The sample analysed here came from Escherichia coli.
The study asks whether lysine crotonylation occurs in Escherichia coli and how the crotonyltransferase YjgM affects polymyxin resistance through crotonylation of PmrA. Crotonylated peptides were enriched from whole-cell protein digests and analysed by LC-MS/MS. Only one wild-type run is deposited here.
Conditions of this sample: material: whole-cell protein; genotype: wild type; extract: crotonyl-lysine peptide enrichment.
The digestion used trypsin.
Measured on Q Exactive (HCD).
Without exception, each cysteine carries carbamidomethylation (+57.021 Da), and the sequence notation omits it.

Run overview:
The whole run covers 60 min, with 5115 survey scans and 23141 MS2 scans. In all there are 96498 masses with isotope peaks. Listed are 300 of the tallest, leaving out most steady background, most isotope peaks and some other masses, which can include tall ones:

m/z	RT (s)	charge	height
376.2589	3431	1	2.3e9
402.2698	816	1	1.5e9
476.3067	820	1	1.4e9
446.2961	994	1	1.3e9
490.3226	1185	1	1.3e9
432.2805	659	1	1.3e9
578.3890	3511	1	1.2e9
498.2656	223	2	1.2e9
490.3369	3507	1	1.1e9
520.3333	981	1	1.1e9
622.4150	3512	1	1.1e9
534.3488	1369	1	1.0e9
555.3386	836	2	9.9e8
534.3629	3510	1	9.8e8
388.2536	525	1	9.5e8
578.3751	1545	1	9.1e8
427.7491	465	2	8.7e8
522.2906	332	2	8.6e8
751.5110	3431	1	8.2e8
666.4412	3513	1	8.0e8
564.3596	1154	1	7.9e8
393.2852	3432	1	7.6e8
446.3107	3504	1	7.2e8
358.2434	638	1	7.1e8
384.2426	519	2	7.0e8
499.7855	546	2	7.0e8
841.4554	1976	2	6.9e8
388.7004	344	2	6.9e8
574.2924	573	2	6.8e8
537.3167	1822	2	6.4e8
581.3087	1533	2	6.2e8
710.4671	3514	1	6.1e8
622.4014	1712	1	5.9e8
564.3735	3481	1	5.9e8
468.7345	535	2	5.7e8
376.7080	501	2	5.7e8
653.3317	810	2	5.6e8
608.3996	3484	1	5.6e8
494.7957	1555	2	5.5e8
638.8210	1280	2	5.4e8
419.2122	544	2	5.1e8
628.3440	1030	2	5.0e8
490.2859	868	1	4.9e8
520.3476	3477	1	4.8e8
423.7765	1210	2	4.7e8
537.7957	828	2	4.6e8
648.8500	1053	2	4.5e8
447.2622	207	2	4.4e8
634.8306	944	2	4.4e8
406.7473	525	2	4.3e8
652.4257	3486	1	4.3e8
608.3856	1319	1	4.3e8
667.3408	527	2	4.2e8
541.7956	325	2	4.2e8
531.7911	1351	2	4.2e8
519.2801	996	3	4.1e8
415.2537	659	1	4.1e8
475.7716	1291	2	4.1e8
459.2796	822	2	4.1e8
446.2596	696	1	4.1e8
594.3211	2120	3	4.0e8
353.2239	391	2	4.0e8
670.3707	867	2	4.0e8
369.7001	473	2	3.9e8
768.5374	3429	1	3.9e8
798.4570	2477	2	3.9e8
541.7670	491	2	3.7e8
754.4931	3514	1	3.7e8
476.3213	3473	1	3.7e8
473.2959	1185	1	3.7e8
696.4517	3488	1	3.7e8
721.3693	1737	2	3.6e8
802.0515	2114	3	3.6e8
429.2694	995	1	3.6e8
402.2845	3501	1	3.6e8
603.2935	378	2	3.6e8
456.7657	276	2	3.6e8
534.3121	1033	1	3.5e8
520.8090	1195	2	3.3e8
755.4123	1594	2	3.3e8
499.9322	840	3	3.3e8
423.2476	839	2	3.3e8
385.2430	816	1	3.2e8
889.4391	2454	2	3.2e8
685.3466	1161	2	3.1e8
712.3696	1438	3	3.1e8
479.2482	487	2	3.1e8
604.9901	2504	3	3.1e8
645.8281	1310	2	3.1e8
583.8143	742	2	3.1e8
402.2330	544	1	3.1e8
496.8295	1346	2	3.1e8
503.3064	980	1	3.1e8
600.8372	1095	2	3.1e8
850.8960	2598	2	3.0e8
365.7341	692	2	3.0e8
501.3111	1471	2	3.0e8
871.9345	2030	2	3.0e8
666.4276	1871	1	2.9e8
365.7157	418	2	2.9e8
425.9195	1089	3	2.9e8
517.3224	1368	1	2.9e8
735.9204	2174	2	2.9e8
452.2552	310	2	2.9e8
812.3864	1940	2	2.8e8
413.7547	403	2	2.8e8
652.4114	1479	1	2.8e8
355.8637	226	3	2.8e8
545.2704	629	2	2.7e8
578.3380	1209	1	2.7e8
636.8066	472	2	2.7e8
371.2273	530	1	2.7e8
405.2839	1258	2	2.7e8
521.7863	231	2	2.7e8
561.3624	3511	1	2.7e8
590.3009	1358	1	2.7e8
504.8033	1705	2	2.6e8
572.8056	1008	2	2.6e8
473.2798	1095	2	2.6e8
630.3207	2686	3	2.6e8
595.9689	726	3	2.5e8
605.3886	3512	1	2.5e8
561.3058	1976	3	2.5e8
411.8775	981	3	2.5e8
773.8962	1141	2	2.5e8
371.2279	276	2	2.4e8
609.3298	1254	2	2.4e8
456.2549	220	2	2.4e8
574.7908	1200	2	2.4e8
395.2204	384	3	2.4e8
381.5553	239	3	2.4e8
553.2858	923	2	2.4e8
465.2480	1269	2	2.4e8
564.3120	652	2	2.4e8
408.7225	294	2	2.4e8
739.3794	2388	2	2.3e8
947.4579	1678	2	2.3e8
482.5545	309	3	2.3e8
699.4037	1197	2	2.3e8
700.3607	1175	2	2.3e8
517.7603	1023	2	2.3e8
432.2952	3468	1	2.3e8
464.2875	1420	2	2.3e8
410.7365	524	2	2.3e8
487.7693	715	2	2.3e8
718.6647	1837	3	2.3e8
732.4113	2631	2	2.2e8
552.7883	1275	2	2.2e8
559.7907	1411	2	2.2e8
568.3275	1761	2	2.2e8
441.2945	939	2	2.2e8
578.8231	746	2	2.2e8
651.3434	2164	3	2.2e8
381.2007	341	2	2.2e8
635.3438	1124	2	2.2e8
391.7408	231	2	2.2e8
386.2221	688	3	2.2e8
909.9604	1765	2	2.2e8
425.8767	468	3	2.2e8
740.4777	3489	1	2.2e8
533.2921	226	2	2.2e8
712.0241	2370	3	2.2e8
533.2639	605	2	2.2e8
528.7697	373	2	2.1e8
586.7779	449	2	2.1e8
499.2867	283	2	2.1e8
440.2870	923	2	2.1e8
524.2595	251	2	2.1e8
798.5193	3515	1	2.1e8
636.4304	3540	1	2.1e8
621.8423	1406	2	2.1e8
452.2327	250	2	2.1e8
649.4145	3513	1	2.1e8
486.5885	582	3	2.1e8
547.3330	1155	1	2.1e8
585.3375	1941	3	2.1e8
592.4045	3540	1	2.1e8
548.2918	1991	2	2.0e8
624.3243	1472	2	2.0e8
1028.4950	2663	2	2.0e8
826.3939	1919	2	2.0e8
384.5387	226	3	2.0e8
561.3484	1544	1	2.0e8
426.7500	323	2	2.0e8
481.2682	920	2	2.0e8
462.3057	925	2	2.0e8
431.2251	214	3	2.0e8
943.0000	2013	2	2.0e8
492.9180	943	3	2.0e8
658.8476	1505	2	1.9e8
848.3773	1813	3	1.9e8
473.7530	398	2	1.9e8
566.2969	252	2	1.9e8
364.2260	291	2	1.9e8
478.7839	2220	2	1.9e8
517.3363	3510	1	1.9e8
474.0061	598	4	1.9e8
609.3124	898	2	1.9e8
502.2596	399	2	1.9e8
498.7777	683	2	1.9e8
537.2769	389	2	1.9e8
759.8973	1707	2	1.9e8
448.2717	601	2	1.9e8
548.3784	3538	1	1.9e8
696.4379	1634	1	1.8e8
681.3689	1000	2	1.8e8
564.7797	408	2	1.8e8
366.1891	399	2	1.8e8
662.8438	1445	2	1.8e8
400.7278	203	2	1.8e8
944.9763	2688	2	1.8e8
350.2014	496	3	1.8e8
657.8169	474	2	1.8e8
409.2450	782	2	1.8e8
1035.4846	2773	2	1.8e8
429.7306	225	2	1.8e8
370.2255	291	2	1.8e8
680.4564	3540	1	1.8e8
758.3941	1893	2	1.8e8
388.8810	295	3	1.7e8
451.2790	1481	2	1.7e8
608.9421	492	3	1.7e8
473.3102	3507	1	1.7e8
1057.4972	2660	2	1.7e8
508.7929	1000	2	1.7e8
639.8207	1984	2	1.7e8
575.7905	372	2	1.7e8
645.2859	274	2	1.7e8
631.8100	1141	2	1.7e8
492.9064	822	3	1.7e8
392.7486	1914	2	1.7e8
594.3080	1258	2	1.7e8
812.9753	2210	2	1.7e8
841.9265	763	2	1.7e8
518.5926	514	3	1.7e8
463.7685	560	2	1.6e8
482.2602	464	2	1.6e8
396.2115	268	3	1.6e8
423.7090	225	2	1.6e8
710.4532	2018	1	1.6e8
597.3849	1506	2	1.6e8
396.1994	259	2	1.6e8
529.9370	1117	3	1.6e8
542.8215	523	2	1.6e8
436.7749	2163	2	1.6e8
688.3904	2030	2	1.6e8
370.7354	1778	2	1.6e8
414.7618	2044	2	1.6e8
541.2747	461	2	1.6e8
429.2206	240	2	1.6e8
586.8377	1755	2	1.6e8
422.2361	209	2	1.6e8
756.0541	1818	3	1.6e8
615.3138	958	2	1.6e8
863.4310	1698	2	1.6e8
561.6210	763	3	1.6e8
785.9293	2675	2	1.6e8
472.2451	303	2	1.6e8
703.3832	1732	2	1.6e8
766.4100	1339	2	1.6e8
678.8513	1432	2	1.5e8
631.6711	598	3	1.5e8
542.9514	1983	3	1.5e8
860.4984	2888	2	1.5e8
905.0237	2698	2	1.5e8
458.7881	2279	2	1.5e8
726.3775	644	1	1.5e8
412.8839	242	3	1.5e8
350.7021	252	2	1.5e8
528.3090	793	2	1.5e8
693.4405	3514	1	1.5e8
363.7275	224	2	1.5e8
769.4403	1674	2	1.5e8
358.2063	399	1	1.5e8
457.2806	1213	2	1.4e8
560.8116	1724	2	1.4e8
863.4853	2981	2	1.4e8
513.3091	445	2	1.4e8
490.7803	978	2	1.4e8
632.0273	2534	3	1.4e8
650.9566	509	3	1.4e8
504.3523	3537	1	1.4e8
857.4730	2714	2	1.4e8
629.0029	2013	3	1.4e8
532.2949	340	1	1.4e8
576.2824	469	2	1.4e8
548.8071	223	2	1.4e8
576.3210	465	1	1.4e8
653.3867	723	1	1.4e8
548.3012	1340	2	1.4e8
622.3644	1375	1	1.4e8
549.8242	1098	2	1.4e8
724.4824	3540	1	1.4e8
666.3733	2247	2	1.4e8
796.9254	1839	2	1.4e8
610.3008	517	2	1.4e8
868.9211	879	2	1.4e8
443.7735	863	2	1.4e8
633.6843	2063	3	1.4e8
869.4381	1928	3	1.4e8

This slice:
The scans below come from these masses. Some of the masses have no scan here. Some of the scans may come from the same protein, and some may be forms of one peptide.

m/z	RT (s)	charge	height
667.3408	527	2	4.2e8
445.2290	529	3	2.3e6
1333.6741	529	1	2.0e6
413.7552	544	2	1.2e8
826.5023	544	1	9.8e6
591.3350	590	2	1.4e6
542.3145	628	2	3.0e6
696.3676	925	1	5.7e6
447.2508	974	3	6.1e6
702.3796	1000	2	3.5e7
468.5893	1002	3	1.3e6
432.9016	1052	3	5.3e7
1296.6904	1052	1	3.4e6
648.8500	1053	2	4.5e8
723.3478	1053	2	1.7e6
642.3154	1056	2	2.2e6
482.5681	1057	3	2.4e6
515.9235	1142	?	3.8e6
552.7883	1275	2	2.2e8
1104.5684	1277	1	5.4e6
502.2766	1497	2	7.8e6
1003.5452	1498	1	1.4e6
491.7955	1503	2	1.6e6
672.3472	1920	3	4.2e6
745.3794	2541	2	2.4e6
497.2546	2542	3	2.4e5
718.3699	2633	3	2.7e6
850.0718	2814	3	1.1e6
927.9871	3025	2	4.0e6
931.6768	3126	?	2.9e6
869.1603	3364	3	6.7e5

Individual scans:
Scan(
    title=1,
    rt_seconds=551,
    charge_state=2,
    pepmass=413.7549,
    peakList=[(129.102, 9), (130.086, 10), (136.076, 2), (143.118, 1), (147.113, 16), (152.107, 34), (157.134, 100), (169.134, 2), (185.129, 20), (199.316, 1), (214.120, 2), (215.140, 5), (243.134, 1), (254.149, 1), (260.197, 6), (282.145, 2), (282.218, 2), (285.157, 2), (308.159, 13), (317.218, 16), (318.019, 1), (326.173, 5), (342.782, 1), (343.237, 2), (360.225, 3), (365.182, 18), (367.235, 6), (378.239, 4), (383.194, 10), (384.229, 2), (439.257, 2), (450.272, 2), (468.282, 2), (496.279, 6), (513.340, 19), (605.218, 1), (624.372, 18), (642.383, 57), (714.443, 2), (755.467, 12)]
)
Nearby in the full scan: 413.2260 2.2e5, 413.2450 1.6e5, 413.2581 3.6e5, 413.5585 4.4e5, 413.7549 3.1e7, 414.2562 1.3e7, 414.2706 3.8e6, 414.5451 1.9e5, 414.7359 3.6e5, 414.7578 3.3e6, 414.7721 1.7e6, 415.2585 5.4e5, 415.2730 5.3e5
Interpreted peaks: 147.113 (y1 +K) | 260.197 (y2 +I) | 317.218 (y3 +G) | 513.340 (y4 +K[Crotonyl]) | 642.383 (y5 +E) | 755.467 (y6 +L) | 378.239 (y6^2) | 185.129 (b2 +AL) | 129.102 (y1-H2O) | 130.086 (y1-NH3) | 624.372 (y5-H2O) | 157.134 (a2) | 215.140 (int LE-CO) | 243.134 (int LE) | 254.149 (int K[Crotonyl]G) | 308.159 (int EK[Crotonyl]-H2O) | 326.173 (int EK[Crotonyl]) | 365.182 (int EK[Crotonyl]G-H2O) | 367.235 (int K[Crotonyl]GI) | 383.194 (int EK[Crotonyl]G) | 439.257 (int LEK[Crotonyl]) | 496.279 (int LEK[Crotonyl]G)
Putative IDs:
  ALEK[Crotonyl]GIK, probability 99%

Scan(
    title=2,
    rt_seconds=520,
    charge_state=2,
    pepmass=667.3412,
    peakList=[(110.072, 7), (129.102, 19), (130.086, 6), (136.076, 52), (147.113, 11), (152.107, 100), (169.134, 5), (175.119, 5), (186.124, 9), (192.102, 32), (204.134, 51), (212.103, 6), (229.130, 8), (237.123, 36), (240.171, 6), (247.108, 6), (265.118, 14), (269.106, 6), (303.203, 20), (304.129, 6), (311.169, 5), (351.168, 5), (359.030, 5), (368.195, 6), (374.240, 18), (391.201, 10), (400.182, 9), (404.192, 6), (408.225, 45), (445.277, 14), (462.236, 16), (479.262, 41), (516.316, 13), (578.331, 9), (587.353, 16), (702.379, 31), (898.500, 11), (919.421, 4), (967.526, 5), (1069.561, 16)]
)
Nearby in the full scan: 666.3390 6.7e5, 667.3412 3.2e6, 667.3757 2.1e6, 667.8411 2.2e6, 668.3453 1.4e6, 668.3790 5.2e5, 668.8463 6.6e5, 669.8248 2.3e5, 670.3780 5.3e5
Interpreted peaks: 147.113 (y1 +K) | 204.134 (y2 +G) | 303.203 (y3 +V) | 374.240 (y4 +A) | 445.277 (y5 +A) | 516.316 (y6 +A) | 587.353 (y7 +A) | 702.379 (y8 +D) | 898.500 (y9 +K[Crotonyl]) | 1069.561 (y11 +GN) | 265.118 (b2 +YT) | 129.102 (y1-H2O) | 130.086 (y1-NH3) | 186.124 (y2-H2O) | 247.108 (b2-H2O) | 304.129 (b3-H2O) | 237.123 (a2) | 311.169 (int NK[Crotonyl]) | 368.195 (int GNK[Crotonyl]) | 136.076 (immonium Y)
Putative IDs:
  YTGNK[Crotonyl]DAAAAVGK, probability 99%

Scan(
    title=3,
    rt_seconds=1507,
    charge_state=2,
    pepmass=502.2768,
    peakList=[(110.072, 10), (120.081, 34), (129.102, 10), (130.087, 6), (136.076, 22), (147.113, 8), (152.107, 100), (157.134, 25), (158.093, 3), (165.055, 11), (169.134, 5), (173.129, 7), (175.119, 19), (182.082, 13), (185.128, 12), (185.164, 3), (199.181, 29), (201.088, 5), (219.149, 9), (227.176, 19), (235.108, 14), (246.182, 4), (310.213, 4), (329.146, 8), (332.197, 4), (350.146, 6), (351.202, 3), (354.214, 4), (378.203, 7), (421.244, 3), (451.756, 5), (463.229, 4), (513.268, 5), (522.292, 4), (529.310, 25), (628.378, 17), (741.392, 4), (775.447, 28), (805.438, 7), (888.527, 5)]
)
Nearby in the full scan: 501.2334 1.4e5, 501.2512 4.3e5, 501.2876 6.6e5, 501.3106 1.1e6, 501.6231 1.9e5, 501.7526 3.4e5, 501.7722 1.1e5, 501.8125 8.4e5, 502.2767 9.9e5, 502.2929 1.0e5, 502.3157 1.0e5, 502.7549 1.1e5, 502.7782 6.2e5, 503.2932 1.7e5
Interpreted peaks: 182.082 (y1 +Y) | 378.203 (y2 +K[Crotonyl]) | 185.128 (b2 +AI) | 513.268 (b5 +AEQ) | 805.438 (b7-NH3) | 157.134 (a2) | 136.076 (immonium Y)
Putative IDs:
  AIAEQLK[Crotonyl]Y, probability 75%

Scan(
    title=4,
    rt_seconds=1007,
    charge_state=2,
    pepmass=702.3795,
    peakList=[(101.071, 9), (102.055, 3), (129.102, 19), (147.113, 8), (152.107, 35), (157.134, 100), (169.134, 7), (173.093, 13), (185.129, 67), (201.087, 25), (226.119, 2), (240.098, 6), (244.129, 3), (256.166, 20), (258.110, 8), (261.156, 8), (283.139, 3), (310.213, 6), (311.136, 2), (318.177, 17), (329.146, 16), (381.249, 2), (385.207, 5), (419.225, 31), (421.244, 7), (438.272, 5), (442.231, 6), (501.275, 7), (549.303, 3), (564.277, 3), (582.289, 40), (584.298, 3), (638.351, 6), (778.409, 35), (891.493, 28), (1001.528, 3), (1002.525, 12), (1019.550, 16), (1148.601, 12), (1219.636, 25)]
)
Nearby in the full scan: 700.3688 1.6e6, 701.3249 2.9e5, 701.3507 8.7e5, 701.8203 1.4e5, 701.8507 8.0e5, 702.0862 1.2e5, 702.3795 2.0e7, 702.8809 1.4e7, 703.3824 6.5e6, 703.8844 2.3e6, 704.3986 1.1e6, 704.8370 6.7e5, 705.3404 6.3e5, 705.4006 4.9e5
Interpreted peaks: 147.113 (y1 +K) | 261.156 (y2 +N) | 318.177 (y3 +G) | 419.225 (y4 +T) | 582.289 (y5 +Y) | 778.409 (y6 +K[Crotonyl]) | 891.493 (y7 +L) | 1019.550 (y8 +Q) | 1148.601 (y9 +E) | 1219.636 (y10 +A) | 185.129 (b2 +AI) | 256.166 (b3 +A) | 385.207 (b4 +E) | 129.102 (y1-H2O) | 244.129 (y2-NH3) | 564.277 (y5-H2O) | 1002.525 (y8-NH3) | 501.275 (y8-H2O^2) | 157.134 (a2) | 173.093 (int AE-CO) | 201.087 (int AE) | 240.098 (int EQ-H2O) | 258.110 (int EQ) | 310.213 (int LK[Crotonyl]) | 311.136 (int AEQ-H2O) | 329.146 (int AEQ) | 438.272 (int QLK[Crotonyl]) | 442.231 (int IAEQ) | 101.071 (immonium Q) | 102.055 (immonium E)
Putative IDs:
  AIAEQLK[Crotonyl]YTGNK, probability 99%

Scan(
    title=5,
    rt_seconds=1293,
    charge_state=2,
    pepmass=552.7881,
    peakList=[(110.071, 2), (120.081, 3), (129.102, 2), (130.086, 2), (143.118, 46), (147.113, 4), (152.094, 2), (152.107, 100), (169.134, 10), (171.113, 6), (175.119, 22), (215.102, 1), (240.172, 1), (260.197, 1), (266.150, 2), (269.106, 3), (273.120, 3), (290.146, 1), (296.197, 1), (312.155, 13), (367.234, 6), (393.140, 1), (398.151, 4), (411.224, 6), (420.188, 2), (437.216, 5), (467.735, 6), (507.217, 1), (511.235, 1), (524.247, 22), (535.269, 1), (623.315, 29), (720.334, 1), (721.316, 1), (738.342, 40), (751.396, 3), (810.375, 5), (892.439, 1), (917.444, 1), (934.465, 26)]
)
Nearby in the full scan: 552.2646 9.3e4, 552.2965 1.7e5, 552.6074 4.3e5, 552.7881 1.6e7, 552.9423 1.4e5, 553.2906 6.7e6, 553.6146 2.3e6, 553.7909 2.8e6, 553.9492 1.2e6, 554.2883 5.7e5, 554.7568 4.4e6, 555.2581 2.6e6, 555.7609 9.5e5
Interpreted peaks: 175.119 (y1 +R) | 290.146 (y2 +D) | 437.216 (y3 +F) | 524.247 (y4 +S) | 623.315 (y5 +V) | 738.342 (y6 +D) | 934.465 (y7 +K[Crotonyl]) | 467.735 (y7^2) | 171.113 (b2 +GI) | 367.234 (b3 +K[Crotonyl]) | 273.120 (y2-NH3) | 420.188 (y3-NH3) | 507.217 (y4-NH3) | 720.334 (y6-H2O) | 721.316 (y6-NH3) | 917.444 (y7-NH3) | 143.118 (a2) | 215.102 (int DV) | 312.155 (int K[Crotonyl]D) | 411.224 (int K[Crotonyl]DV) | 120.081 (immonium F)
Putative IDs:
  GIK[Crotonyl]DVSFDR, probability 99%

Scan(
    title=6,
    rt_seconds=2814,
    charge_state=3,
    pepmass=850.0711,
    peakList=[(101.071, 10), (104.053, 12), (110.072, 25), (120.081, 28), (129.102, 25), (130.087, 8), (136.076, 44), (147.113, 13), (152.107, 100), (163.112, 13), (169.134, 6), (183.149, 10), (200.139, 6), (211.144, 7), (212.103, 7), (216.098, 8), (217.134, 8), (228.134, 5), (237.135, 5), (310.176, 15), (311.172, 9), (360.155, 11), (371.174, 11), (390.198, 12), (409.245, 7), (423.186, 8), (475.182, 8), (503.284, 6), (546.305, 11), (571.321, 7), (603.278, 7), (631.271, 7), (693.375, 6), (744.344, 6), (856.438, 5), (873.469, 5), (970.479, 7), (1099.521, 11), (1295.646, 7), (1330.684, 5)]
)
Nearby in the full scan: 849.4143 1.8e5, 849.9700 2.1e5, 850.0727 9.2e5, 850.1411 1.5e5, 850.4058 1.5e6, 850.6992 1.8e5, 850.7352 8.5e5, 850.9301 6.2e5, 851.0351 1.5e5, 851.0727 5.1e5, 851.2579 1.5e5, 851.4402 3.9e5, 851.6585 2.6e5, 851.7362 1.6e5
Interpreted peaks: 147.113 (y1 +K) | 310.176 (y2 +Y) | 409.245 (y3 +V) | 546.305 (y4 +H) | 693.375 (y5 +F) | 856.438 (y6 +Y) | 970.479 (y7 +N) | 1099.521 (y8 +E) | 1295.646 (y9 +K[Crotonyl]) | 211.144 (b2 +LP) | 129.102 (y1-H2O) | 130.087 (y1-NH3) | 183.149 (a2) | 216.098 (int SQ) | 237.135 (int HV) | 360.155 (int PFD) | 475.182 (int PFDD) | 603.278 (int YK[Crotonyl]EN) | 631.271 (int PFDDGV) | 101.071 (immonium Q) | 104.053 (immonium M) | 110.072 (immonium H) | 120.081 (immonium F) | 136.076 (immonium Y)
Putative IDs:
  LPFDDGVMSQYK[Crotonyl]ENYFHVYK, probability 99%

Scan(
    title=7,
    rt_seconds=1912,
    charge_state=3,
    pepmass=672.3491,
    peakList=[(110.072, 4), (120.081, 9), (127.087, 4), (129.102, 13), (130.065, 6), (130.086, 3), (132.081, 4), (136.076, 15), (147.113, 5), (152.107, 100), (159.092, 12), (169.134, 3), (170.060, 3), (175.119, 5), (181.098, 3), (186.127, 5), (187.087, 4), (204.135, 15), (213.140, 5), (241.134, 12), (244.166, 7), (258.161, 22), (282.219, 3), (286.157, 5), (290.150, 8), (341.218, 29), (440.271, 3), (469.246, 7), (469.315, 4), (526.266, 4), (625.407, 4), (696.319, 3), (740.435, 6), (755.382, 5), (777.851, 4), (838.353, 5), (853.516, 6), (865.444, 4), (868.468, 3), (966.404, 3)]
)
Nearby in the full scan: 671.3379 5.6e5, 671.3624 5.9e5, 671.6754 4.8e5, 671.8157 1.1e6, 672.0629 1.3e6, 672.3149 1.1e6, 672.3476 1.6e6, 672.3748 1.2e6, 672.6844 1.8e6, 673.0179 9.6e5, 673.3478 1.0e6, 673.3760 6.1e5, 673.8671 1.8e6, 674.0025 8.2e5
Interpreted peaks: 147.113 (y1 +K) | 244.166 (y2 +P) | 341.218 (y3 +P) | 469.315 (y4 +K) | 625.407 (y6 +GV) | 740.435 (y7 +D) | 853.516 (y8 +L) | 865.444 (y15^2) | 286.157 (b2 +WV) | 966.404 (b8) | 129.102 (y1-H2O) | 130.086 (y1-NH3) | 258.161 (a2) | 136.076 (immonium Y) | 159.092 (immonium W)
Putative IDs:
  WVAMGEEYK[Crotonyl]LDGVKPPK, probability 99%

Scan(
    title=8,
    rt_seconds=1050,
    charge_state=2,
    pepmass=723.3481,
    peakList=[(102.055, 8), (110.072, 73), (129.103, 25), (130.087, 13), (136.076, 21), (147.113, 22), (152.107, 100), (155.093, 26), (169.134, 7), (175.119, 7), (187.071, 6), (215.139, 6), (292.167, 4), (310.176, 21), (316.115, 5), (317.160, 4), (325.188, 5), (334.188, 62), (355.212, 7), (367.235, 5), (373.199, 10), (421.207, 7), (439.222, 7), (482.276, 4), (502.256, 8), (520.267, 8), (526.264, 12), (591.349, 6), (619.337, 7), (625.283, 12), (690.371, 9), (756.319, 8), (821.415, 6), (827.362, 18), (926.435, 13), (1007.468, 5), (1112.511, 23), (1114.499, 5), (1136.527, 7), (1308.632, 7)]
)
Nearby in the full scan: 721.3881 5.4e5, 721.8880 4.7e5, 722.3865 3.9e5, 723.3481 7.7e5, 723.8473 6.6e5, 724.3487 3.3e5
Interpreted peaks: 147.113 (y1 +K) | 310.176 (y2 +Y) | 439.222 (y3 +E) | 625.283 (y5 +GE) | 756.319 (y6 +M) | 827.362 (y7 +A) | 926.435 (y8 +V) | 1112.511 (y9 +W) | 1308.632 (y10 +K[Crotonyl]) | 334.188 (b2 +HK[Crotonyl]) | 520.267 (b3 +W) | 619.337 (b4 +V) | 690.371 (b5 +A) | 821.415 (b6 +M) | 1136.527 (b9 +GEE) | 129.103 (y1-H2O) | 130.087 (y1-NH3) | 292.167 (y2-H2O) | 421.207 (y3-H2O) | 317.160 (b2-NH3) | 502.256 (b3-H2O) | 187.071 (int GE) | 316.115 (int GEE) | 482.276 (int K[Crotonyl]WV) | 102.055 (immonium E) | 110.072 (immonium H) | 136.076 (immonium Y)
Putative IDs:
  HK[Crotonyl]WVAMGEEYK, probability 99%

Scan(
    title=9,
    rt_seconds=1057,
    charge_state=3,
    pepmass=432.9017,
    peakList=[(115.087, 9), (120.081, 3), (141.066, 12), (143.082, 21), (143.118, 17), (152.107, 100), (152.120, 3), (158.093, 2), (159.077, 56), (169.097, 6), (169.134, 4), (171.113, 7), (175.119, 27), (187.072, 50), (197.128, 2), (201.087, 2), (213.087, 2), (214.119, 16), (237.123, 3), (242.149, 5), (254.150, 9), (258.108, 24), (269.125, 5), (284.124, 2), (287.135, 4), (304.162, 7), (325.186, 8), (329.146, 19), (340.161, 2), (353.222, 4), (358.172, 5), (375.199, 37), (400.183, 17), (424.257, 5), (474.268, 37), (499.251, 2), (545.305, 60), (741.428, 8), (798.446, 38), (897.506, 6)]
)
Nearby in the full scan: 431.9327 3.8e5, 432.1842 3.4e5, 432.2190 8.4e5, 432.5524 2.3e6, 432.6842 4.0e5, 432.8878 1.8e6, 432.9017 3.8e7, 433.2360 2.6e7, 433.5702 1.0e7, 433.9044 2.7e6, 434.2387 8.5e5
Interpreted peaks: 175.119 (y1 +R) | 304.162 (y2 +E) | 375.199 (y3 +A) | 474.268 (y4 +V) | 545.305 (y5 +A) | 741.428 (y6 +K[Crotonyl]) | 798.446 (y7 +G) | 187.072 (b2 +DA) | 258.108 (b3 +A) | 329.146 (b4 +A) | 400.183 (b5 +A) | 499.251 (b6 +V) | 158.093 (y1-NH3) | 287.135 (y2-NH3) | 358.172 (y3-NH3) | 159.077 (a2) | 115.087 (int AA-CO) | 143.082 (int AA) | 143.118 (int AV-CO) | 171.113 (int AV) | 201.087 (int AE) | 214.119 (int AAA) | 242.149 (int AAV) | 254.150 (int GK[Crotonyl]) | 325.186 (int GK[Crotonyl]A) | 353.222 (int VGK[Crotonyl]) | 424.257 (int AVGK[Crotonyl])
Putative IDs:
  DAAAAVGK[Crotonyl]AVAER, probability 99%

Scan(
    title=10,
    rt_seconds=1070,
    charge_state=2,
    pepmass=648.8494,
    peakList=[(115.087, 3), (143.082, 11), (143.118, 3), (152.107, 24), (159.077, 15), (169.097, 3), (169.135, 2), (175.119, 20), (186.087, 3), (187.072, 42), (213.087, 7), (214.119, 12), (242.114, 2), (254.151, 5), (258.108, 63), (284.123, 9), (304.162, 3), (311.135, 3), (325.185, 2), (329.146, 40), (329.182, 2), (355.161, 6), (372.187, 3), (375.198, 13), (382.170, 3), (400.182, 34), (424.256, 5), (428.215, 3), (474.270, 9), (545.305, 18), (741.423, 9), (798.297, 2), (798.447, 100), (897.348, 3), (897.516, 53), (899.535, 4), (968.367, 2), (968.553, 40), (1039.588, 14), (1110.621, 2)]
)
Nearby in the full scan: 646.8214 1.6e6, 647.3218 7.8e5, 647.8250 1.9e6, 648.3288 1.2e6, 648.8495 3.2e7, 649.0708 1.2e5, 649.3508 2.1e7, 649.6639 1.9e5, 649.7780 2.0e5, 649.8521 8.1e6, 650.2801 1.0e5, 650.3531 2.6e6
Same neutral mass as scan 9, in a different charge state and at about the same time. The peaks in common include that scan's b5, y1, y2, y3, y4, y5, y6 and y7.
Interpreted peaks: 175.119 (y1 +R) | 304.162 (y2 +E) | 375.198 (y3 +A) | 474.270 (y4 +V) | 545.305 (y5 +A) | 741.423 (y6 +K[Crotonyl]) | 798.447 (y7 +G) | 897.516 (y8 +V) | 968.553 (y9 +A) | 1039.588 (y10 +A) | 1110.621 (y11 +A) | 187.072 (b2 +DA) | 258.108 (b3 +A) | 329.146 (b4 +A) | 400.182 (b5 +A) | 311.135 (b4-H2O) | 382.170 (b5-H2O) | 159.077 (a2) | 372.187 (a5) | 115.087 (int AA-CO) | 143.082 (int AA) | 214.119 (int AAA) | 254.151 (int GK[Crotonyl]) | 325.185 (int GK[Crotonyl]A) | 424.256 (int AVGK[Crotonyl])
Putative IDs:
  DAAAAVGK[Crotonyl]AVAER, probability 99%

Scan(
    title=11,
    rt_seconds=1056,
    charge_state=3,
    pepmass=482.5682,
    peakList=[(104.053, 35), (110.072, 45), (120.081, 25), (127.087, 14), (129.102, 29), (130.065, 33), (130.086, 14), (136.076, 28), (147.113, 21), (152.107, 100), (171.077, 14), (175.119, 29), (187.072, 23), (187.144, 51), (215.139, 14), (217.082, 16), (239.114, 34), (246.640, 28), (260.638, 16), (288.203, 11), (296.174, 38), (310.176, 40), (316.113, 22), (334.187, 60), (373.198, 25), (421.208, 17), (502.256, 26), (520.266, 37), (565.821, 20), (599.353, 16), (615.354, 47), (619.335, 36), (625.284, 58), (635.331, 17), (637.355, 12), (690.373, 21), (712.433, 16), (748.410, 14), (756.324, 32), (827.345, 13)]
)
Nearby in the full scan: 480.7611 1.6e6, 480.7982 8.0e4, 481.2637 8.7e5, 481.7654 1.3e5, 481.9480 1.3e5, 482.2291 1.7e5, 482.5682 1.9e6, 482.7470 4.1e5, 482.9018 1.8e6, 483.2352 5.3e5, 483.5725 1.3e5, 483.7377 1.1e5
The same neutral mass as scan 8, in a different charge state and at about the same time. Shared peaks include that scan's b2, b3, b4, b5, y1, y2, y5 and y6.
Interpreted peaks: 147.113 (y1 +K) | 310.176 (y2 +Y) | 625.284 (y5 +GEE) | 756.324 (y6 +M) | 334.187 (b2 +HK[Crotonyl]) | 520.266 (b3 +W) | 260.638 (b3^2) | 619.335 (b4 +V) | 690.373 (b5 +A) | 129.102 (y1-H2O) | 130.086 (y1-NH3) | 421.208 (y3-H2O) | 502.256 (b3-H2O) | 187.072 (int GE) | 316.113 (int GEE) | 104.053 (immonium M) | 110.072 (immonium H) | 136.076 (immonium Y)
Putative IDs:
  HK[Crotonyl]WVAMGEEYK, probability 99%

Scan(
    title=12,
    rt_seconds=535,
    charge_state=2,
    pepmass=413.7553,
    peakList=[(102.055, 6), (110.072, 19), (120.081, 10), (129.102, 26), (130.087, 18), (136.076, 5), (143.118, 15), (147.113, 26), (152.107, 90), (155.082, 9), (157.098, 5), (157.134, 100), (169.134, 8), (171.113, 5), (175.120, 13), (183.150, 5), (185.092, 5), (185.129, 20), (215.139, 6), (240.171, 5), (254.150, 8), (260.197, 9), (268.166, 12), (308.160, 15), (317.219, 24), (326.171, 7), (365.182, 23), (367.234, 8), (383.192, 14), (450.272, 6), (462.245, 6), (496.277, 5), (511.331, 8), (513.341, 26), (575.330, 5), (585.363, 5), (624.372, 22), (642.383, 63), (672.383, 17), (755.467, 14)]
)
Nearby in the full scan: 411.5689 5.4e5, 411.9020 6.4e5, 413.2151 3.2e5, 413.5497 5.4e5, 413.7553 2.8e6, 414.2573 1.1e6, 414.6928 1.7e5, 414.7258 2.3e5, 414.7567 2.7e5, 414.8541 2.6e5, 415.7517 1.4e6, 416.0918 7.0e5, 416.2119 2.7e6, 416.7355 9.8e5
Same precursor as scan 1 and at about the same time. Shared peaks include that scan's b2, y1, y2, y3, y4, y5 and y6.
Interpreted peaks: 147.113 (y1 +K) | 260.197 (y2 +I) | 317.219 (y3 +G) | 513.341 (y4 +K[Crotonyl]) | 642.383 (y5 +E) | 755.467 (y6 +L) | 185.129 (b2 +AL) | 129.102 (y1-H2O) | 130.087 (y1-NH3) | 624.372 (y5-H2O) | 157.134 (a2) | 143.118 (int GI-CO) | 171.113 (int GI) | 254.150 (int K[Crotonyl]G) | 308.160 (int EK[Crotonyl]-H2O) | 326.171 (int EK[Crotonyl]) | 365.182 (int EK[Crotonyl]G-H2O) | 367.234 (int K[Crotonyl]GI) | 383.192 (int EK[Crotonyl]G) | 496.277 (int LEK[Crotonyl]G) | 102.055 (immonium E)
Putative IDs:
  ALEK[Crotonyl]GIK, probability 99%

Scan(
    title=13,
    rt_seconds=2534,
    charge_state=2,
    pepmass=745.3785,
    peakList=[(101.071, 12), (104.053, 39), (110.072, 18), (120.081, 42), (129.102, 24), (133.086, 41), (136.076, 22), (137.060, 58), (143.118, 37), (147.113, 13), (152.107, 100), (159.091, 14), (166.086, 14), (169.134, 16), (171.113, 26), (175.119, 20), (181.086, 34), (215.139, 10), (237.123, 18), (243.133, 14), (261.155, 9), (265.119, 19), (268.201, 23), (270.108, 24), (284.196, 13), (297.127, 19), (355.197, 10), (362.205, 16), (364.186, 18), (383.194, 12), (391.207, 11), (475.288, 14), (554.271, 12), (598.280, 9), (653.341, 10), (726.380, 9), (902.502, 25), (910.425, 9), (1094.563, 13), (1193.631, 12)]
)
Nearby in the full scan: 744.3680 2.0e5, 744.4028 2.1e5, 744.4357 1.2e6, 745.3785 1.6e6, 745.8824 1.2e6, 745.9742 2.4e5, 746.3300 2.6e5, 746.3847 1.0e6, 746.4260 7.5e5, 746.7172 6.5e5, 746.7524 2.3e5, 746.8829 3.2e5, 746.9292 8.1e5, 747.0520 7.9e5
Interpreted peaks: 166.086 (y1 +F) | 297.127 (y2 +M) | 171.113 (b2 +GI) | 284.196 (b3 +L) | 1094.563 (b9) | 1193.631 (b10 +V) | 143.118 (a2) | 391.207 (int GHK[Crotonyl]) | 554.271 (int YGHK[Crotonyl]) | 101.071 (immonium Q) | 104.053 (immonium M) | 110.072 (immonium H) | 120.081 (immonium F) | 136.076 (immonium Y)
Putative IDs:
  GILEQYGHK[Crotonyl]VMF, probability 90%

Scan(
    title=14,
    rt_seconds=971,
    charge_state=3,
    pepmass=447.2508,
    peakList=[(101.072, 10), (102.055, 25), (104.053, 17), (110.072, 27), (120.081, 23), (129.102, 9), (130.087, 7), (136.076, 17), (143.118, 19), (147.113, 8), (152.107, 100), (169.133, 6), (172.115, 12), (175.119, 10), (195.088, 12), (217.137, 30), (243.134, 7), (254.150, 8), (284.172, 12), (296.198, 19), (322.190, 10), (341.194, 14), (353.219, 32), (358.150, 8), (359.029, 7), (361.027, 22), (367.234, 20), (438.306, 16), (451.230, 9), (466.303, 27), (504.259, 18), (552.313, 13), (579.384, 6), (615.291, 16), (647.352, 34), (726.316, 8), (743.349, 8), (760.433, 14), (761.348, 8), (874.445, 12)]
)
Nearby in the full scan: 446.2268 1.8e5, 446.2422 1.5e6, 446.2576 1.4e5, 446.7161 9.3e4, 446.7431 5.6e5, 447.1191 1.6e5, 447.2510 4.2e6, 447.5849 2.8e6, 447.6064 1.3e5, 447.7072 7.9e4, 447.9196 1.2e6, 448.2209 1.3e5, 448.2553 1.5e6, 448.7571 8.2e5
Interpreted peaks: 147.113 (y1 +K) | 284.172 (y2 +H) | 341.194 (y3 +G) | 504.259 (y4 +Y) | 874.445 (y7 +LEQ) | 296.198 (b2 +VK[Crotonyl]) | 353.219 (b3 +G) | 466.303 (b4 +I) | 579.384 (b5 +L) | 129.102 (y1-H2O) | 130.087 (y1-NH3) | 615.291 (y5-NH3) | 743.349 (y6-H2O) | 438.306 (a4) | 358.150 (int YGH) | 367.234 (int K[Crotonyl]GI) | 101.072 (immonium Q) | 102.055 (immonium E) | 110.072 (immonium H) | 136.076 (immonium Y)
Putative IDs:
  VK[Crotonyl]GILEQYGHK, probability 99%

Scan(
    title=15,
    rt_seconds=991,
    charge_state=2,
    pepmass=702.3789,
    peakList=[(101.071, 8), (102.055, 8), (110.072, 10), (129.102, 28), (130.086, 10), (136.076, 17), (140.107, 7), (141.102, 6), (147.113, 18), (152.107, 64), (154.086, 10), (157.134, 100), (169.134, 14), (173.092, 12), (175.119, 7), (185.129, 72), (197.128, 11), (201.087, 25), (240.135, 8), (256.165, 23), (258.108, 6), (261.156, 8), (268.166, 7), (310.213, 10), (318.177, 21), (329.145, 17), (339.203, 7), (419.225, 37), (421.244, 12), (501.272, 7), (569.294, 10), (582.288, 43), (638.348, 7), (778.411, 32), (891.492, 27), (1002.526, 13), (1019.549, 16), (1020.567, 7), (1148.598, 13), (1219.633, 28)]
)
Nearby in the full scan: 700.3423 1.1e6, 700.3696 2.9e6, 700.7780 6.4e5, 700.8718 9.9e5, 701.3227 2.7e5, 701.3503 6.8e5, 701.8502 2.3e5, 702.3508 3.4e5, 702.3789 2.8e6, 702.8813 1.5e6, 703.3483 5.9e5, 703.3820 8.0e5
Same precursor as scan 4 and at about the same time. Shared peaks include scan 4's y3, y4, y5, y6, y7, y8, y9 and y10.
Interpreted peaks: 147.113 (y1 +K) | 261.156 (y2 +N) | 318.177 (y3 +G) | 419.225 (y4 +T) | 582.288 (y5 +Y) | 778.411 (y6 +K[Crotonyl]) | 891.492 (y7 +L) | 1019.549 (y8 +Q) | 1148.598 (y9 +E) | 1219.633 (y10 +A) | 185.129 (b2 +AI) | 256.165 (b3 +A) | 129.102 (y1-H2O) | 130.086 (y1-NH3) | 1002.526 (y8-NH3) | 501.272 (y8-H2O^2) | 157.134 (a2) | 173.092 (int AE-CO) | 201.087 (int AE) | 258.108 (int EQ) | 310.213 (int LK[Crotonyl]) | 329.145 (int AEQ) | 101.071 (immonium Q) | 102.055 (immonium E) | 136.076 (immonium Y)
Putative IDs:
  AIAEQLK[Crotonyl]YTGNK, probability 99%

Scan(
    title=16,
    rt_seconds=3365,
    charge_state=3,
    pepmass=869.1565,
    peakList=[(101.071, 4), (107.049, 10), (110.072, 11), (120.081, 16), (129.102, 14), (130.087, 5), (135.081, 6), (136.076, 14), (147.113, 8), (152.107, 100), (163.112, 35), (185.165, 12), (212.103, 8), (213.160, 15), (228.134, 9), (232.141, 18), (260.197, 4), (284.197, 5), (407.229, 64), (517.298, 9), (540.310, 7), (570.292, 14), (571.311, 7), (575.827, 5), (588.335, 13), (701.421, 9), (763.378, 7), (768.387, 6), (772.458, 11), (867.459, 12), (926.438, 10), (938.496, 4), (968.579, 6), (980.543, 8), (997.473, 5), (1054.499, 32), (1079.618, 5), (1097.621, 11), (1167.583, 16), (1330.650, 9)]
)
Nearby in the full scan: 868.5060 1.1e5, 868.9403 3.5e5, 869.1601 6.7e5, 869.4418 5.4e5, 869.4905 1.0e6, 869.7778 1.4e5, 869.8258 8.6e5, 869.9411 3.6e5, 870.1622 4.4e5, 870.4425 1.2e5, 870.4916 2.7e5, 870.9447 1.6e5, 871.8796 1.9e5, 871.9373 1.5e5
Interpreted peaks: 147.113 (y1 +K) | 260.197 (y2 +L) | 517.298 (y4 +EQ) | 588.335 (y5 +A) | 701.421 (y6 +I) | 772.458 (y7 +A) | 968.579 (y8 +K[Crotonyl]) | 1097.621 (y9 +E) | 213.160 (b2 +VI) | 284.197 (b3 +A) | 768.387 (b8) | 867.459 (b9 +V) | 980.543 (b10 +L) | 1079.618 (b11 +V) | 129.102 (y1-H2O) | 130.087 (y1-NH3) | 571.311 (y5-NH3) | 540.310 (y9-H2O^2) | 185.165 (a2) | 101.071 (immonium Q)
Putative IDs:
  VIAPNGSEVLVAASTVEK[Crotonyl]AIAEQLK, probability 90%

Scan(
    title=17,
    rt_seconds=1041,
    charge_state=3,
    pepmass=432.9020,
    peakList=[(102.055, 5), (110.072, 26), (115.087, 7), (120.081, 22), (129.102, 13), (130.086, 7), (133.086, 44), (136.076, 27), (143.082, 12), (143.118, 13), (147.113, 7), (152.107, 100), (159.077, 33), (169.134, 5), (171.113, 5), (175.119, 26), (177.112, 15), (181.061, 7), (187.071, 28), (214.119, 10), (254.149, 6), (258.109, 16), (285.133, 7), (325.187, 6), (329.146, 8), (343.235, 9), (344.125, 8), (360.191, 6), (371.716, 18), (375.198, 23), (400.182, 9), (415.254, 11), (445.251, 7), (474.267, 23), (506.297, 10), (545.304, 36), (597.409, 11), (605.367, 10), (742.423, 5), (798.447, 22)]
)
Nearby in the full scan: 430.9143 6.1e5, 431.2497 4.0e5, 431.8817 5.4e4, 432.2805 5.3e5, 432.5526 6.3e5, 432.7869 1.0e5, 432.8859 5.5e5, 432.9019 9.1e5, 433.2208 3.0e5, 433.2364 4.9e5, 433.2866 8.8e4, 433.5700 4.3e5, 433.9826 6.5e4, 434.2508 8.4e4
Same neutral mass as scan 10, at another charge and at about the same time. Shared peaks include that scan's b3, b4, b5, y1, y3, y4, y5 and y7.
Interpreted peaks: 175.119 (y1 +R) | 375.198 (y3 +AE) | 474.267 (y4 +V) | 545.304 (y5 +A) | 798.447 (y7 +GK[Crotonyl]) | 187.071 (b2 +DA) | 258.109 (b3 +A) | 329.146 (b4 +A) | 400.182 (b5 +A) | 159.077 (a2) | 214.119 (int AAA) | 325.187 (int GK[Crotonyl]A) | 102.055 (immonium E)
Putative IDs:
  DAAAAVGK[Crotonyl]AVAER, probability 99%

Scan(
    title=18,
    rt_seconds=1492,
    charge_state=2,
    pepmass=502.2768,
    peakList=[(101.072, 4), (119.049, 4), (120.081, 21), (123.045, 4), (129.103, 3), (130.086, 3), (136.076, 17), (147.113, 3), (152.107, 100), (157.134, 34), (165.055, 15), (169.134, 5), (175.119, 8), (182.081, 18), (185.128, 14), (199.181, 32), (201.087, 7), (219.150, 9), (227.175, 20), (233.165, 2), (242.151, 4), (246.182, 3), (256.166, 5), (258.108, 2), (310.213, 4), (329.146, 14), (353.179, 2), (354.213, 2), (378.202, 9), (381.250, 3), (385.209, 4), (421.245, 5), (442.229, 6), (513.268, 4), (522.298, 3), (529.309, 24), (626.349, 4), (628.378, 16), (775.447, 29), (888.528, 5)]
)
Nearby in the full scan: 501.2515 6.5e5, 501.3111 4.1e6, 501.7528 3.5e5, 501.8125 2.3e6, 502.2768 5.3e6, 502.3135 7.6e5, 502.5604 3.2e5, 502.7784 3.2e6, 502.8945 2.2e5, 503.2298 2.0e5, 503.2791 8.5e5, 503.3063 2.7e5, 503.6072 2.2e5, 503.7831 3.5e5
Relative to scan 15, the neutral mass is about 400.20 Da lighter. The peaks in common include that scan's b2 and b3. Shifted by that mass: scan 15's y5 to 182.081 (y1 here), y6 to 378.202 (y2 here).
Interpreted peaks: 182.081 (y1 +Y) | 378.202 (y2 +K[Crotonyl]) | 185.128 (b2 +AI) | 256.166 (b3 +A) | 385.209 (b4 +E) | 513.268 (b5 +Q) | 626.349 (b6 +L) | 157.134 (a2) | 329.146 (int AEQ) | 442.229 (int IAEQ) | 101.072 (immonium Q) | 136.076 (immonium Y)
Putative IDs:
  AIAEQLK[Crotonyl]Y, probability 90%

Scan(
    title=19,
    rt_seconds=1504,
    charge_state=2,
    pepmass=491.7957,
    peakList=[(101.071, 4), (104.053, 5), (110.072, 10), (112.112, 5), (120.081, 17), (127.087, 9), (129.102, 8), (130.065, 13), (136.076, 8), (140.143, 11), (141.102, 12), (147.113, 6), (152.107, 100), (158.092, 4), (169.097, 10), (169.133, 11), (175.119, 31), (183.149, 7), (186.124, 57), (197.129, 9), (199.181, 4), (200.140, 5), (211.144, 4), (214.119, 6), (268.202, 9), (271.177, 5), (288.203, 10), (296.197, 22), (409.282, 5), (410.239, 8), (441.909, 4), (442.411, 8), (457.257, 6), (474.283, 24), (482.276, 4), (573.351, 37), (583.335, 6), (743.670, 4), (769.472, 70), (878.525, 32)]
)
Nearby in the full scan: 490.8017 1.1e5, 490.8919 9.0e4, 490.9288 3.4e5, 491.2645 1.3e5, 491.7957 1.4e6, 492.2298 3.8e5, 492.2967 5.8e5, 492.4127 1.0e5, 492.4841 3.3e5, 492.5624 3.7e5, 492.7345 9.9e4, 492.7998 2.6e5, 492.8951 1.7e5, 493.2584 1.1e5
Interpreted peaks: 175.119 (y1 +R) | 288.203 (y2 +I) | 474.283 (y3 +W) | 573.351 (y4 +V) | 769.472 (y5 +K[Crotonyl]) | 214.119 (b2 +NV) | 410.239 (b3 +K[Crotonyl]) | 158.092 (y1-NH3) | 271.177 (y2-NH3) | 457.257 (y3-NH3) | 186.124 (a2) | 268.202 (int VK[Crotonyl]-CO) | 296.197 (int VK[Crotonyl]) | 482.276 (int K[Crotonyl]VW)
Putative IDs:
  NVK[Crotonyl]VWIR, probability 99%

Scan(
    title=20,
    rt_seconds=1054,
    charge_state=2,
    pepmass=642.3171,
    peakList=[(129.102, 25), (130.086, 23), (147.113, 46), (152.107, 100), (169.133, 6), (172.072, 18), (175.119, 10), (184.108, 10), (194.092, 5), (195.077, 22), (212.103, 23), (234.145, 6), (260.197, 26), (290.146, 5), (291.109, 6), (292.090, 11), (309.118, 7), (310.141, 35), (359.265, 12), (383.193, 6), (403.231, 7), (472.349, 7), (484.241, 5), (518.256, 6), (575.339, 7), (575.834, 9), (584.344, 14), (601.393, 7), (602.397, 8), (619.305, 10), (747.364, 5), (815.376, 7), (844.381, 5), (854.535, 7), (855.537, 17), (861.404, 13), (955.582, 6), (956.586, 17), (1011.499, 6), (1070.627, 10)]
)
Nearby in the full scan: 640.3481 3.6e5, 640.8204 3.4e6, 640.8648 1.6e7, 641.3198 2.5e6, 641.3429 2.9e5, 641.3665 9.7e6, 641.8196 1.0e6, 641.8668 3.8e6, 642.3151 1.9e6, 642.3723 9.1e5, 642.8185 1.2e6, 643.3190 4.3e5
Interpreted peaks: none
Putative IDs: unidentified

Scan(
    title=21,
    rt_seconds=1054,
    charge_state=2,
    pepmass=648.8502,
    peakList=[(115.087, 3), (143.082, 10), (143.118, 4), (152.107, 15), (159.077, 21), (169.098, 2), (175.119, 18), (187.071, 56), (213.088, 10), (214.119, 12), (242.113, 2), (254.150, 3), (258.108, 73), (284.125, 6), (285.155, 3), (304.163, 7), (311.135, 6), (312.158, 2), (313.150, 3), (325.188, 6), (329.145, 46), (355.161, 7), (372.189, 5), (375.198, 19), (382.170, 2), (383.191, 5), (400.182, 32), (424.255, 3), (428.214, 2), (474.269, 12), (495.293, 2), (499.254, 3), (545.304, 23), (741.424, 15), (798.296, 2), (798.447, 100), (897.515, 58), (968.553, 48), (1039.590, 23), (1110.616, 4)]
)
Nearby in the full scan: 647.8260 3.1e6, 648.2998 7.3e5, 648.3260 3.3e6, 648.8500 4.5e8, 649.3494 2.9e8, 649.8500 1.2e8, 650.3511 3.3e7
Same precursor as scan 10 and at about the same time. Recurring here: that scan's y4, y5, y6, y7, y8, y9, y10 and y11.
Interpreted peaks: 175.119 (y1 +R) | 304.163 (y2 +E) | 375.198 (y3 +A) | 474.269 (y4 +V) | 545.304 (y5 +A) | 741.424 (y6 +K[Crotonyl]) | 798.447 (y7 +G) | 897.515 (y8 +V) | 968.553 (y9 +A) | 1039.590 (y10 +A) | 1110.616 (y11 +A) | 187.071 (b2 +DA) | 258.108 (b3 +A) | 329.145 (b4 +A) | 400.182 (b5 +A) | 499.254 (b6 +V) | 311.135 (b4-H2O) | 382.170 (b5-H2O) | 159.077 (a2) | 372.189 (a5) | 115.087 (int AA-CO) | 143.082 (int AA) | 214.119 (int AAA) | 254.150 (int GK[Crotonyl]) | 285.155 (int AAAA) | 325.188 (int GK[Crotonyl]A) | 424.255 (int AVGK[Crotonyl])
Putative IDs:
  DAAAAVGK[Crotonyl]AVAER, probability 99%

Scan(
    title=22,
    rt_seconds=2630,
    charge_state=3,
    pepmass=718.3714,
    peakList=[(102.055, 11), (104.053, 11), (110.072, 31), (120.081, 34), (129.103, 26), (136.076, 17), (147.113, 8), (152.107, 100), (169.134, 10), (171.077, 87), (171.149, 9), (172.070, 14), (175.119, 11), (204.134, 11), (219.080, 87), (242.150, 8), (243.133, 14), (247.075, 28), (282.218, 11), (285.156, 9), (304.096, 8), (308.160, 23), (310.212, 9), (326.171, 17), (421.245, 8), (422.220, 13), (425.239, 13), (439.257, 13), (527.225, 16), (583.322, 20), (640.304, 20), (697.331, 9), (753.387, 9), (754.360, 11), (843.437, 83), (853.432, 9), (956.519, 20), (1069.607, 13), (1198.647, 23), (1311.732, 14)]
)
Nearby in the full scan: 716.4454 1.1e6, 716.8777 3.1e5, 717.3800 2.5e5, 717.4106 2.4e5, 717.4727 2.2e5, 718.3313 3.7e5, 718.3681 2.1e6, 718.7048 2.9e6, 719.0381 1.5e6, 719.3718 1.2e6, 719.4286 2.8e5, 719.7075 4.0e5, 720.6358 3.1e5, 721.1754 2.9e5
Interpreted peaks: 147.113 (y1 +K) | 204.134 (y2 +G) | 583.322 (y5 +HEL) | 843.437 (y7 +PY) | 422.220 (y7^2) | 956.519 (y8 +L) | 1069.607 (y9 +L) | 1198.647 (y10 +E) | 1311.732 (y11 +I) | 247.075 (b2 +DM) | 304.096 (b3 +G) | 129.103 (y1-H2O) | 219.080 (a2) | 172.070 (int GN) | 243.133 (int IE) | 282.218 (int K[Crotonyl]I-CO) | 308.160 (int EK[Crotonyl]-H2O) | 310.212 (int K[Crotonyl]I) | 326.171 (int EK[Crotonyl]) | 421.245 (int EK[Crotonyl]I-H2O) | 425.239 (int VEK[Crotonyl]) | 439.257 (int EK[Crotonyl]I) | 527.225 (int PYHE) | 697.331 (int PYHELG) | 102.055 (immonium E) | 104.053 (immonium M) | 110.072 (immonium H) | 136.076 (immonium Y)
Putative IDs:
  DMGNVEK[Crotonyl]IELLPYHELGK, probability 99%

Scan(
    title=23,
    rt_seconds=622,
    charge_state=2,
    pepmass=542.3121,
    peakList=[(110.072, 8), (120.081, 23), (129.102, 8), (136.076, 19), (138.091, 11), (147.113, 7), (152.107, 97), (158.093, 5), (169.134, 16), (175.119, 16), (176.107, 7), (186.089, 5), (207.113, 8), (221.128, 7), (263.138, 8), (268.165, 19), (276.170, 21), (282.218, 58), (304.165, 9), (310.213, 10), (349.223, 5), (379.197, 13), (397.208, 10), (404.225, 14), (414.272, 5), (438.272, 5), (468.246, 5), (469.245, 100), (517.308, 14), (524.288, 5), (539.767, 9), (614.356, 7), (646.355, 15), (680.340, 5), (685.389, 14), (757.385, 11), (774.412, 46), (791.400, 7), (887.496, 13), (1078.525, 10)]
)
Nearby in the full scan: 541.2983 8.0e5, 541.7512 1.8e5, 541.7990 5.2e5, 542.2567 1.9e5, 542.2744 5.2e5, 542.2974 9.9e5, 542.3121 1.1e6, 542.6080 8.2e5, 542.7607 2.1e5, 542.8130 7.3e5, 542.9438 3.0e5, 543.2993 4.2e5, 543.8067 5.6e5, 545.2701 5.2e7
Interpreted peaks: 175.119 (y1 +R) | 276.170 (y2 +T) | 404.225 (y4 +GA) | 517.308 (y5 +L) | 646.355 (y6 +E) | 774.412 (y7 +Q) | 887.496 (y8 +L) | 310.213 (b2 +K[Crotonyl]L) | 438.272 (b3 +Q) | 158.093 (y1-NH3) | 757.385 (y7-NH3) | 379.197 (y7-NH3^2) | 169.134 (a1) | 282.218 (a2)
Putative IDs:
  K[Crotonyl]LQELGATR, probability 99%

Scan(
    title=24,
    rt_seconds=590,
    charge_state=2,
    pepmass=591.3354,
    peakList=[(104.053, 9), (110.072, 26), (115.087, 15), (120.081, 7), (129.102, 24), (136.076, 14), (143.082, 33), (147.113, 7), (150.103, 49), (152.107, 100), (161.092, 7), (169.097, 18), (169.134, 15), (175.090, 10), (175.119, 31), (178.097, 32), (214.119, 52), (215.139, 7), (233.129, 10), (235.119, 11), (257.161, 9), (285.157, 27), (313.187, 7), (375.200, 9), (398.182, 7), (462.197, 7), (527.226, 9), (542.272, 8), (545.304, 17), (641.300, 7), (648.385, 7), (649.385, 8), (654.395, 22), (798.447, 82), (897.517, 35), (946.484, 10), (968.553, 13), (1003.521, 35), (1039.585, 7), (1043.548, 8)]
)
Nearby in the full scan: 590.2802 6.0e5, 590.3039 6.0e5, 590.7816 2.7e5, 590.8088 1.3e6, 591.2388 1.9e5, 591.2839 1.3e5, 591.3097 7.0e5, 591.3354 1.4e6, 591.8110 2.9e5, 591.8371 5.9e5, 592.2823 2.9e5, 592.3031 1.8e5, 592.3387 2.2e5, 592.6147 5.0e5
Relative to scan 9, this peptide measures about 115.03 Da lighter. Recurring here: that scan's y1, y3, y5 and y7. Shifted by that mass: scan 9's b3 to 143.082 (b2 here), b4 to 214.119 (b3 here), b5 to 285.157 (b4 here).
Interpreted peaks: 175.119 (y1 +R) | 375.200 (y3 +AE) | 545.304 (y5 +AV) | 798.447 (y7 +GK[Crotonyl]) | 897.517 (y8 +V) | 968.553 (y9 +A) | 1039.585 (y10 +A) | 143.082 (b2 +AA) | 214.119 (b3 +A) | 285.157 (b4 +A) | 115.087 (a2) | 257.161 (a4) | 313.187 (int AAAV)
Putative IDs:
  AAAAVGK[Crotonyl]AVAER, probability 90%

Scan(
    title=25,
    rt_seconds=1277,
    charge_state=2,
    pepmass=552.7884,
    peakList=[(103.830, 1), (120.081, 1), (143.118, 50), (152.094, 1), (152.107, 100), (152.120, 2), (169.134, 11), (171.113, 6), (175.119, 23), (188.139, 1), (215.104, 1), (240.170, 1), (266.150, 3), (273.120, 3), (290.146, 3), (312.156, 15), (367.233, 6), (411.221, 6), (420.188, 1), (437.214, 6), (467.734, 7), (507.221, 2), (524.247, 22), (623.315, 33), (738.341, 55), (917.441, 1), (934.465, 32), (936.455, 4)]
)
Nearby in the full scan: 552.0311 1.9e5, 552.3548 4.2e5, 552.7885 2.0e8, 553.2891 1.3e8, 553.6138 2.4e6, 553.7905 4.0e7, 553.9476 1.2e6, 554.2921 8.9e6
Same precursor as scan 5 and at about the same time. Shared peaks include scan 5's y1, y2, y3, y4, y5, y6, y7 and y7^2.
Interpreted peaks: 175.119 (y1 +R) | 290.146 (y2 +D) | 437.214 (y3 +F) | 524.247 (y4 +S) | 623.315 (y5 +V) | 738.341 (y6 +D) | 934.465 (y7 +K[Crotonyl]) | 467.734 (y7^2) | 171.113 (b2 +GI) | 367.233 (b3 +K[Crotonyl]) | 273.120 (y2-NH3) | 420.188 (y3-NH3) | 507.221 (y4-NH3) | 917.441 (y7-NH3) | 143.118 (a2) | 215.104 (int DV) | 312.156 (int K[Crotonyl]D) | 411.221 (int K[Crotonyl]DV) | 120.081 (immonium F)
Putative IDs:
  GIK[Crotonyl]DVSFDR, probability 99%

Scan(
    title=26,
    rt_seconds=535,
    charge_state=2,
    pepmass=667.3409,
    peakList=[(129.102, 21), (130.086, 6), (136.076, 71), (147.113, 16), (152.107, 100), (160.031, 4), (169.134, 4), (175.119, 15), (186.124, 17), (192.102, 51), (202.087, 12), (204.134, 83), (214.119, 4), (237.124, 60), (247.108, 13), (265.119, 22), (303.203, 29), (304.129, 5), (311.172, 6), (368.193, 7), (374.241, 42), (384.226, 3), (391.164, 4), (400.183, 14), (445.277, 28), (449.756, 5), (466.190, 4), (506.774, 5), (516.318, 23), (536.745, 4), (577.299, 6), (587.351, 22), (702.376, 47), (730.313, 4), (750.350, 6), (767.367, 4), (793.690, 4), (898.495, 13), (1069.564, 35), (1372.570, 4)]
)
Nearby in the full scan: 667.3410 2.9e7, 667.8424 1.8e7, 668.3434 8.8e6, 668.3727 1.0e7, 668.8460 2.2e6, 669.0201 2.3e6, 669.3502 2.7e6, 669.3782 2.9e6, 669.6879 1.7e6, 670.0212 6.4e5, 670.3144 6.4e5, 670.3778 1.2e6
The same precursor as scan 2 and at about the same time. Recurring here: that scan's y3, y4, y5, y6, y7, y8, y9 and y11.
Interpreted peaks: 147.113 (y1 +K) | 204.134 (y2 +G) | 303.203 (y3 +V) | 374.241 (y4 +A) | 445.277 (y5 +A) | 516.318 (y6 +A) | 587.351 (y7 +A) | 702.376 (y8 +D) | 898.495 (y9 +K[Crotonyl]) | 449.756 (y9^2) | 506.774 (y10^2 +N) | 1069.564 (y11 +G) | 265.119 (b2 +YT) | 129.102 (y1-H2O) | 130.086 (y1-NH3) | 186.124 (y2-H2O) | 577.299 (y12-NH3^2) | 247.108 (b2-H2O) | 304.129 (b3-H2O) | 237.124 (a2) | 214.119 (int AAA) | 311.172 (int NK[Crotonyl]) | 368.193 (int GNK[Crotonyl]) | 136.076 (immonium Y)
Putative IDs:
  YTGNK[Crotonyl]DAAAAVGK, probability 99%

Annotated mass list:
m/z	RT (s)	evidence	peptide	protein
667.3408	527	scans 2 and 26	YTGNK[Crotonyl]DAAAAVGK	rplR
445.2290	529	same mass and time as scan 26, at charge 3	YTGNK[Crotonyl]DAAAAVGK	rplR
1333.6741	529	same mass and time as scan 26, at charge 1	YTGNK[Crotonyl]DAAAAVGK	rplR
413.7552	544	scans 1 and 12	ALEK[Crotonyl]GIK	rplR
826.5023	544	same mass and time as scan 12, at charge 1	ALEK[Crotonyl]GIK	rplR
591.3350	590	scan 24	AAAAVGK[Crotonyl]AVAER	rplR
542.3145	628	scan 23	K[Crotonyl]LQELGATR	rplR
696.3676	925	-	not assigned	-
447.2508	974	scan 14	VK[Crotonyl]GILEQYGHK	pflA
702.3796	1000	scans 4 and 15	AIAEQLK[Crotonyl]YTGNK	rplR
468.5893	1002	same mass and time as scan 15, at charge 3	AIAEQLK[Crotonyl]YTGNK	rplR
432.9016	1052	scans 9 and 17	DAAAAVGK[Crotonyl]AVAER	rplR
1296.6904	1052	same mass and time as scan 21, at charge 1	DAAAAVGK[Crotonyl]AVAER	rplR
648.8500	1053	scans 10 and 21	DAAAAVGK[Crotonyl]AVAER	rplR
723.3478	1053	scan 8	HK[Crotonyl]WVAMGEEYK	pflA
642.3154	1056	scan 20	not assigned	-
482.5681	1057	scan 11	HK[Crotonyl]WVAMGEEYK	pflA
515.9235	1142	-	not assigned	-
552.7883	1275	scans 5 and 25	GIK[Crotonyl]DVSFDR	rplR
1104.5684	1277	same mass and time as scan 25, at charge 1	GIK[Crotonyl]DVSFDR	rplR
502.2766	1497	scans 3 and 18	AIAEQLK[Crotonyl]Y	rplR
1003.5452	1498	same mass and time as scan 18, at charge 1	AIAEQLK[Crotonyl]Y	rplR
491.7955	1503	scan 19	NVK[Crotonyl]VWIR	pflA
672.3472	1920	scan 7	WVAMGEEYK[Crotonyl]LDGVKPPK	pflA
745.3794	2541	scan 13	GILEQYGHK[Crotonyl]VMF	pflA
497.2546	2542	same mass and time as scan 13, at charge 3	GILEQYGHK[Crotonyl]VMF	pflA
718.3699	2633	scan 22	DMGNVEK[Crotonyl]IELLPYHELGK	pflA
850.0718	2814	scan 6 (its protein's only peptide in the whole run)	LPFDDGVMSQYK[Crotonyl]ENYFHVYK	yfdI (rests on one peptide)
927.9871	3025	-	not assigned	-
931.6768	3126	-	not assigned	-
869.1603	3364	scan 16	VIAPNGSEVLVAASTVEK[Crotonyl]AIAEQLK	rplR

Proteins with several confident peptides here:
- Scans 1, 2, 4, 5, 9, 10, 12, 15, 16, 17, 18, 21, 23, 24, 25 and 26: 9 peptides of Large ribosomal subunit protein uL18 (rplR, P0C020). These scans cover residues 17-25 and 39-94 of its 117 residues. Scan 3 may belong here too.
- Scans 7, 8, 11, 13, 14, 19 and 22: 6 peptides of Pyruvate formate-lyase 1-activating enzyme (pflA, P0A9N6). These scans cover residues 161-167, 190-226 and 233-246 of its 246 residues.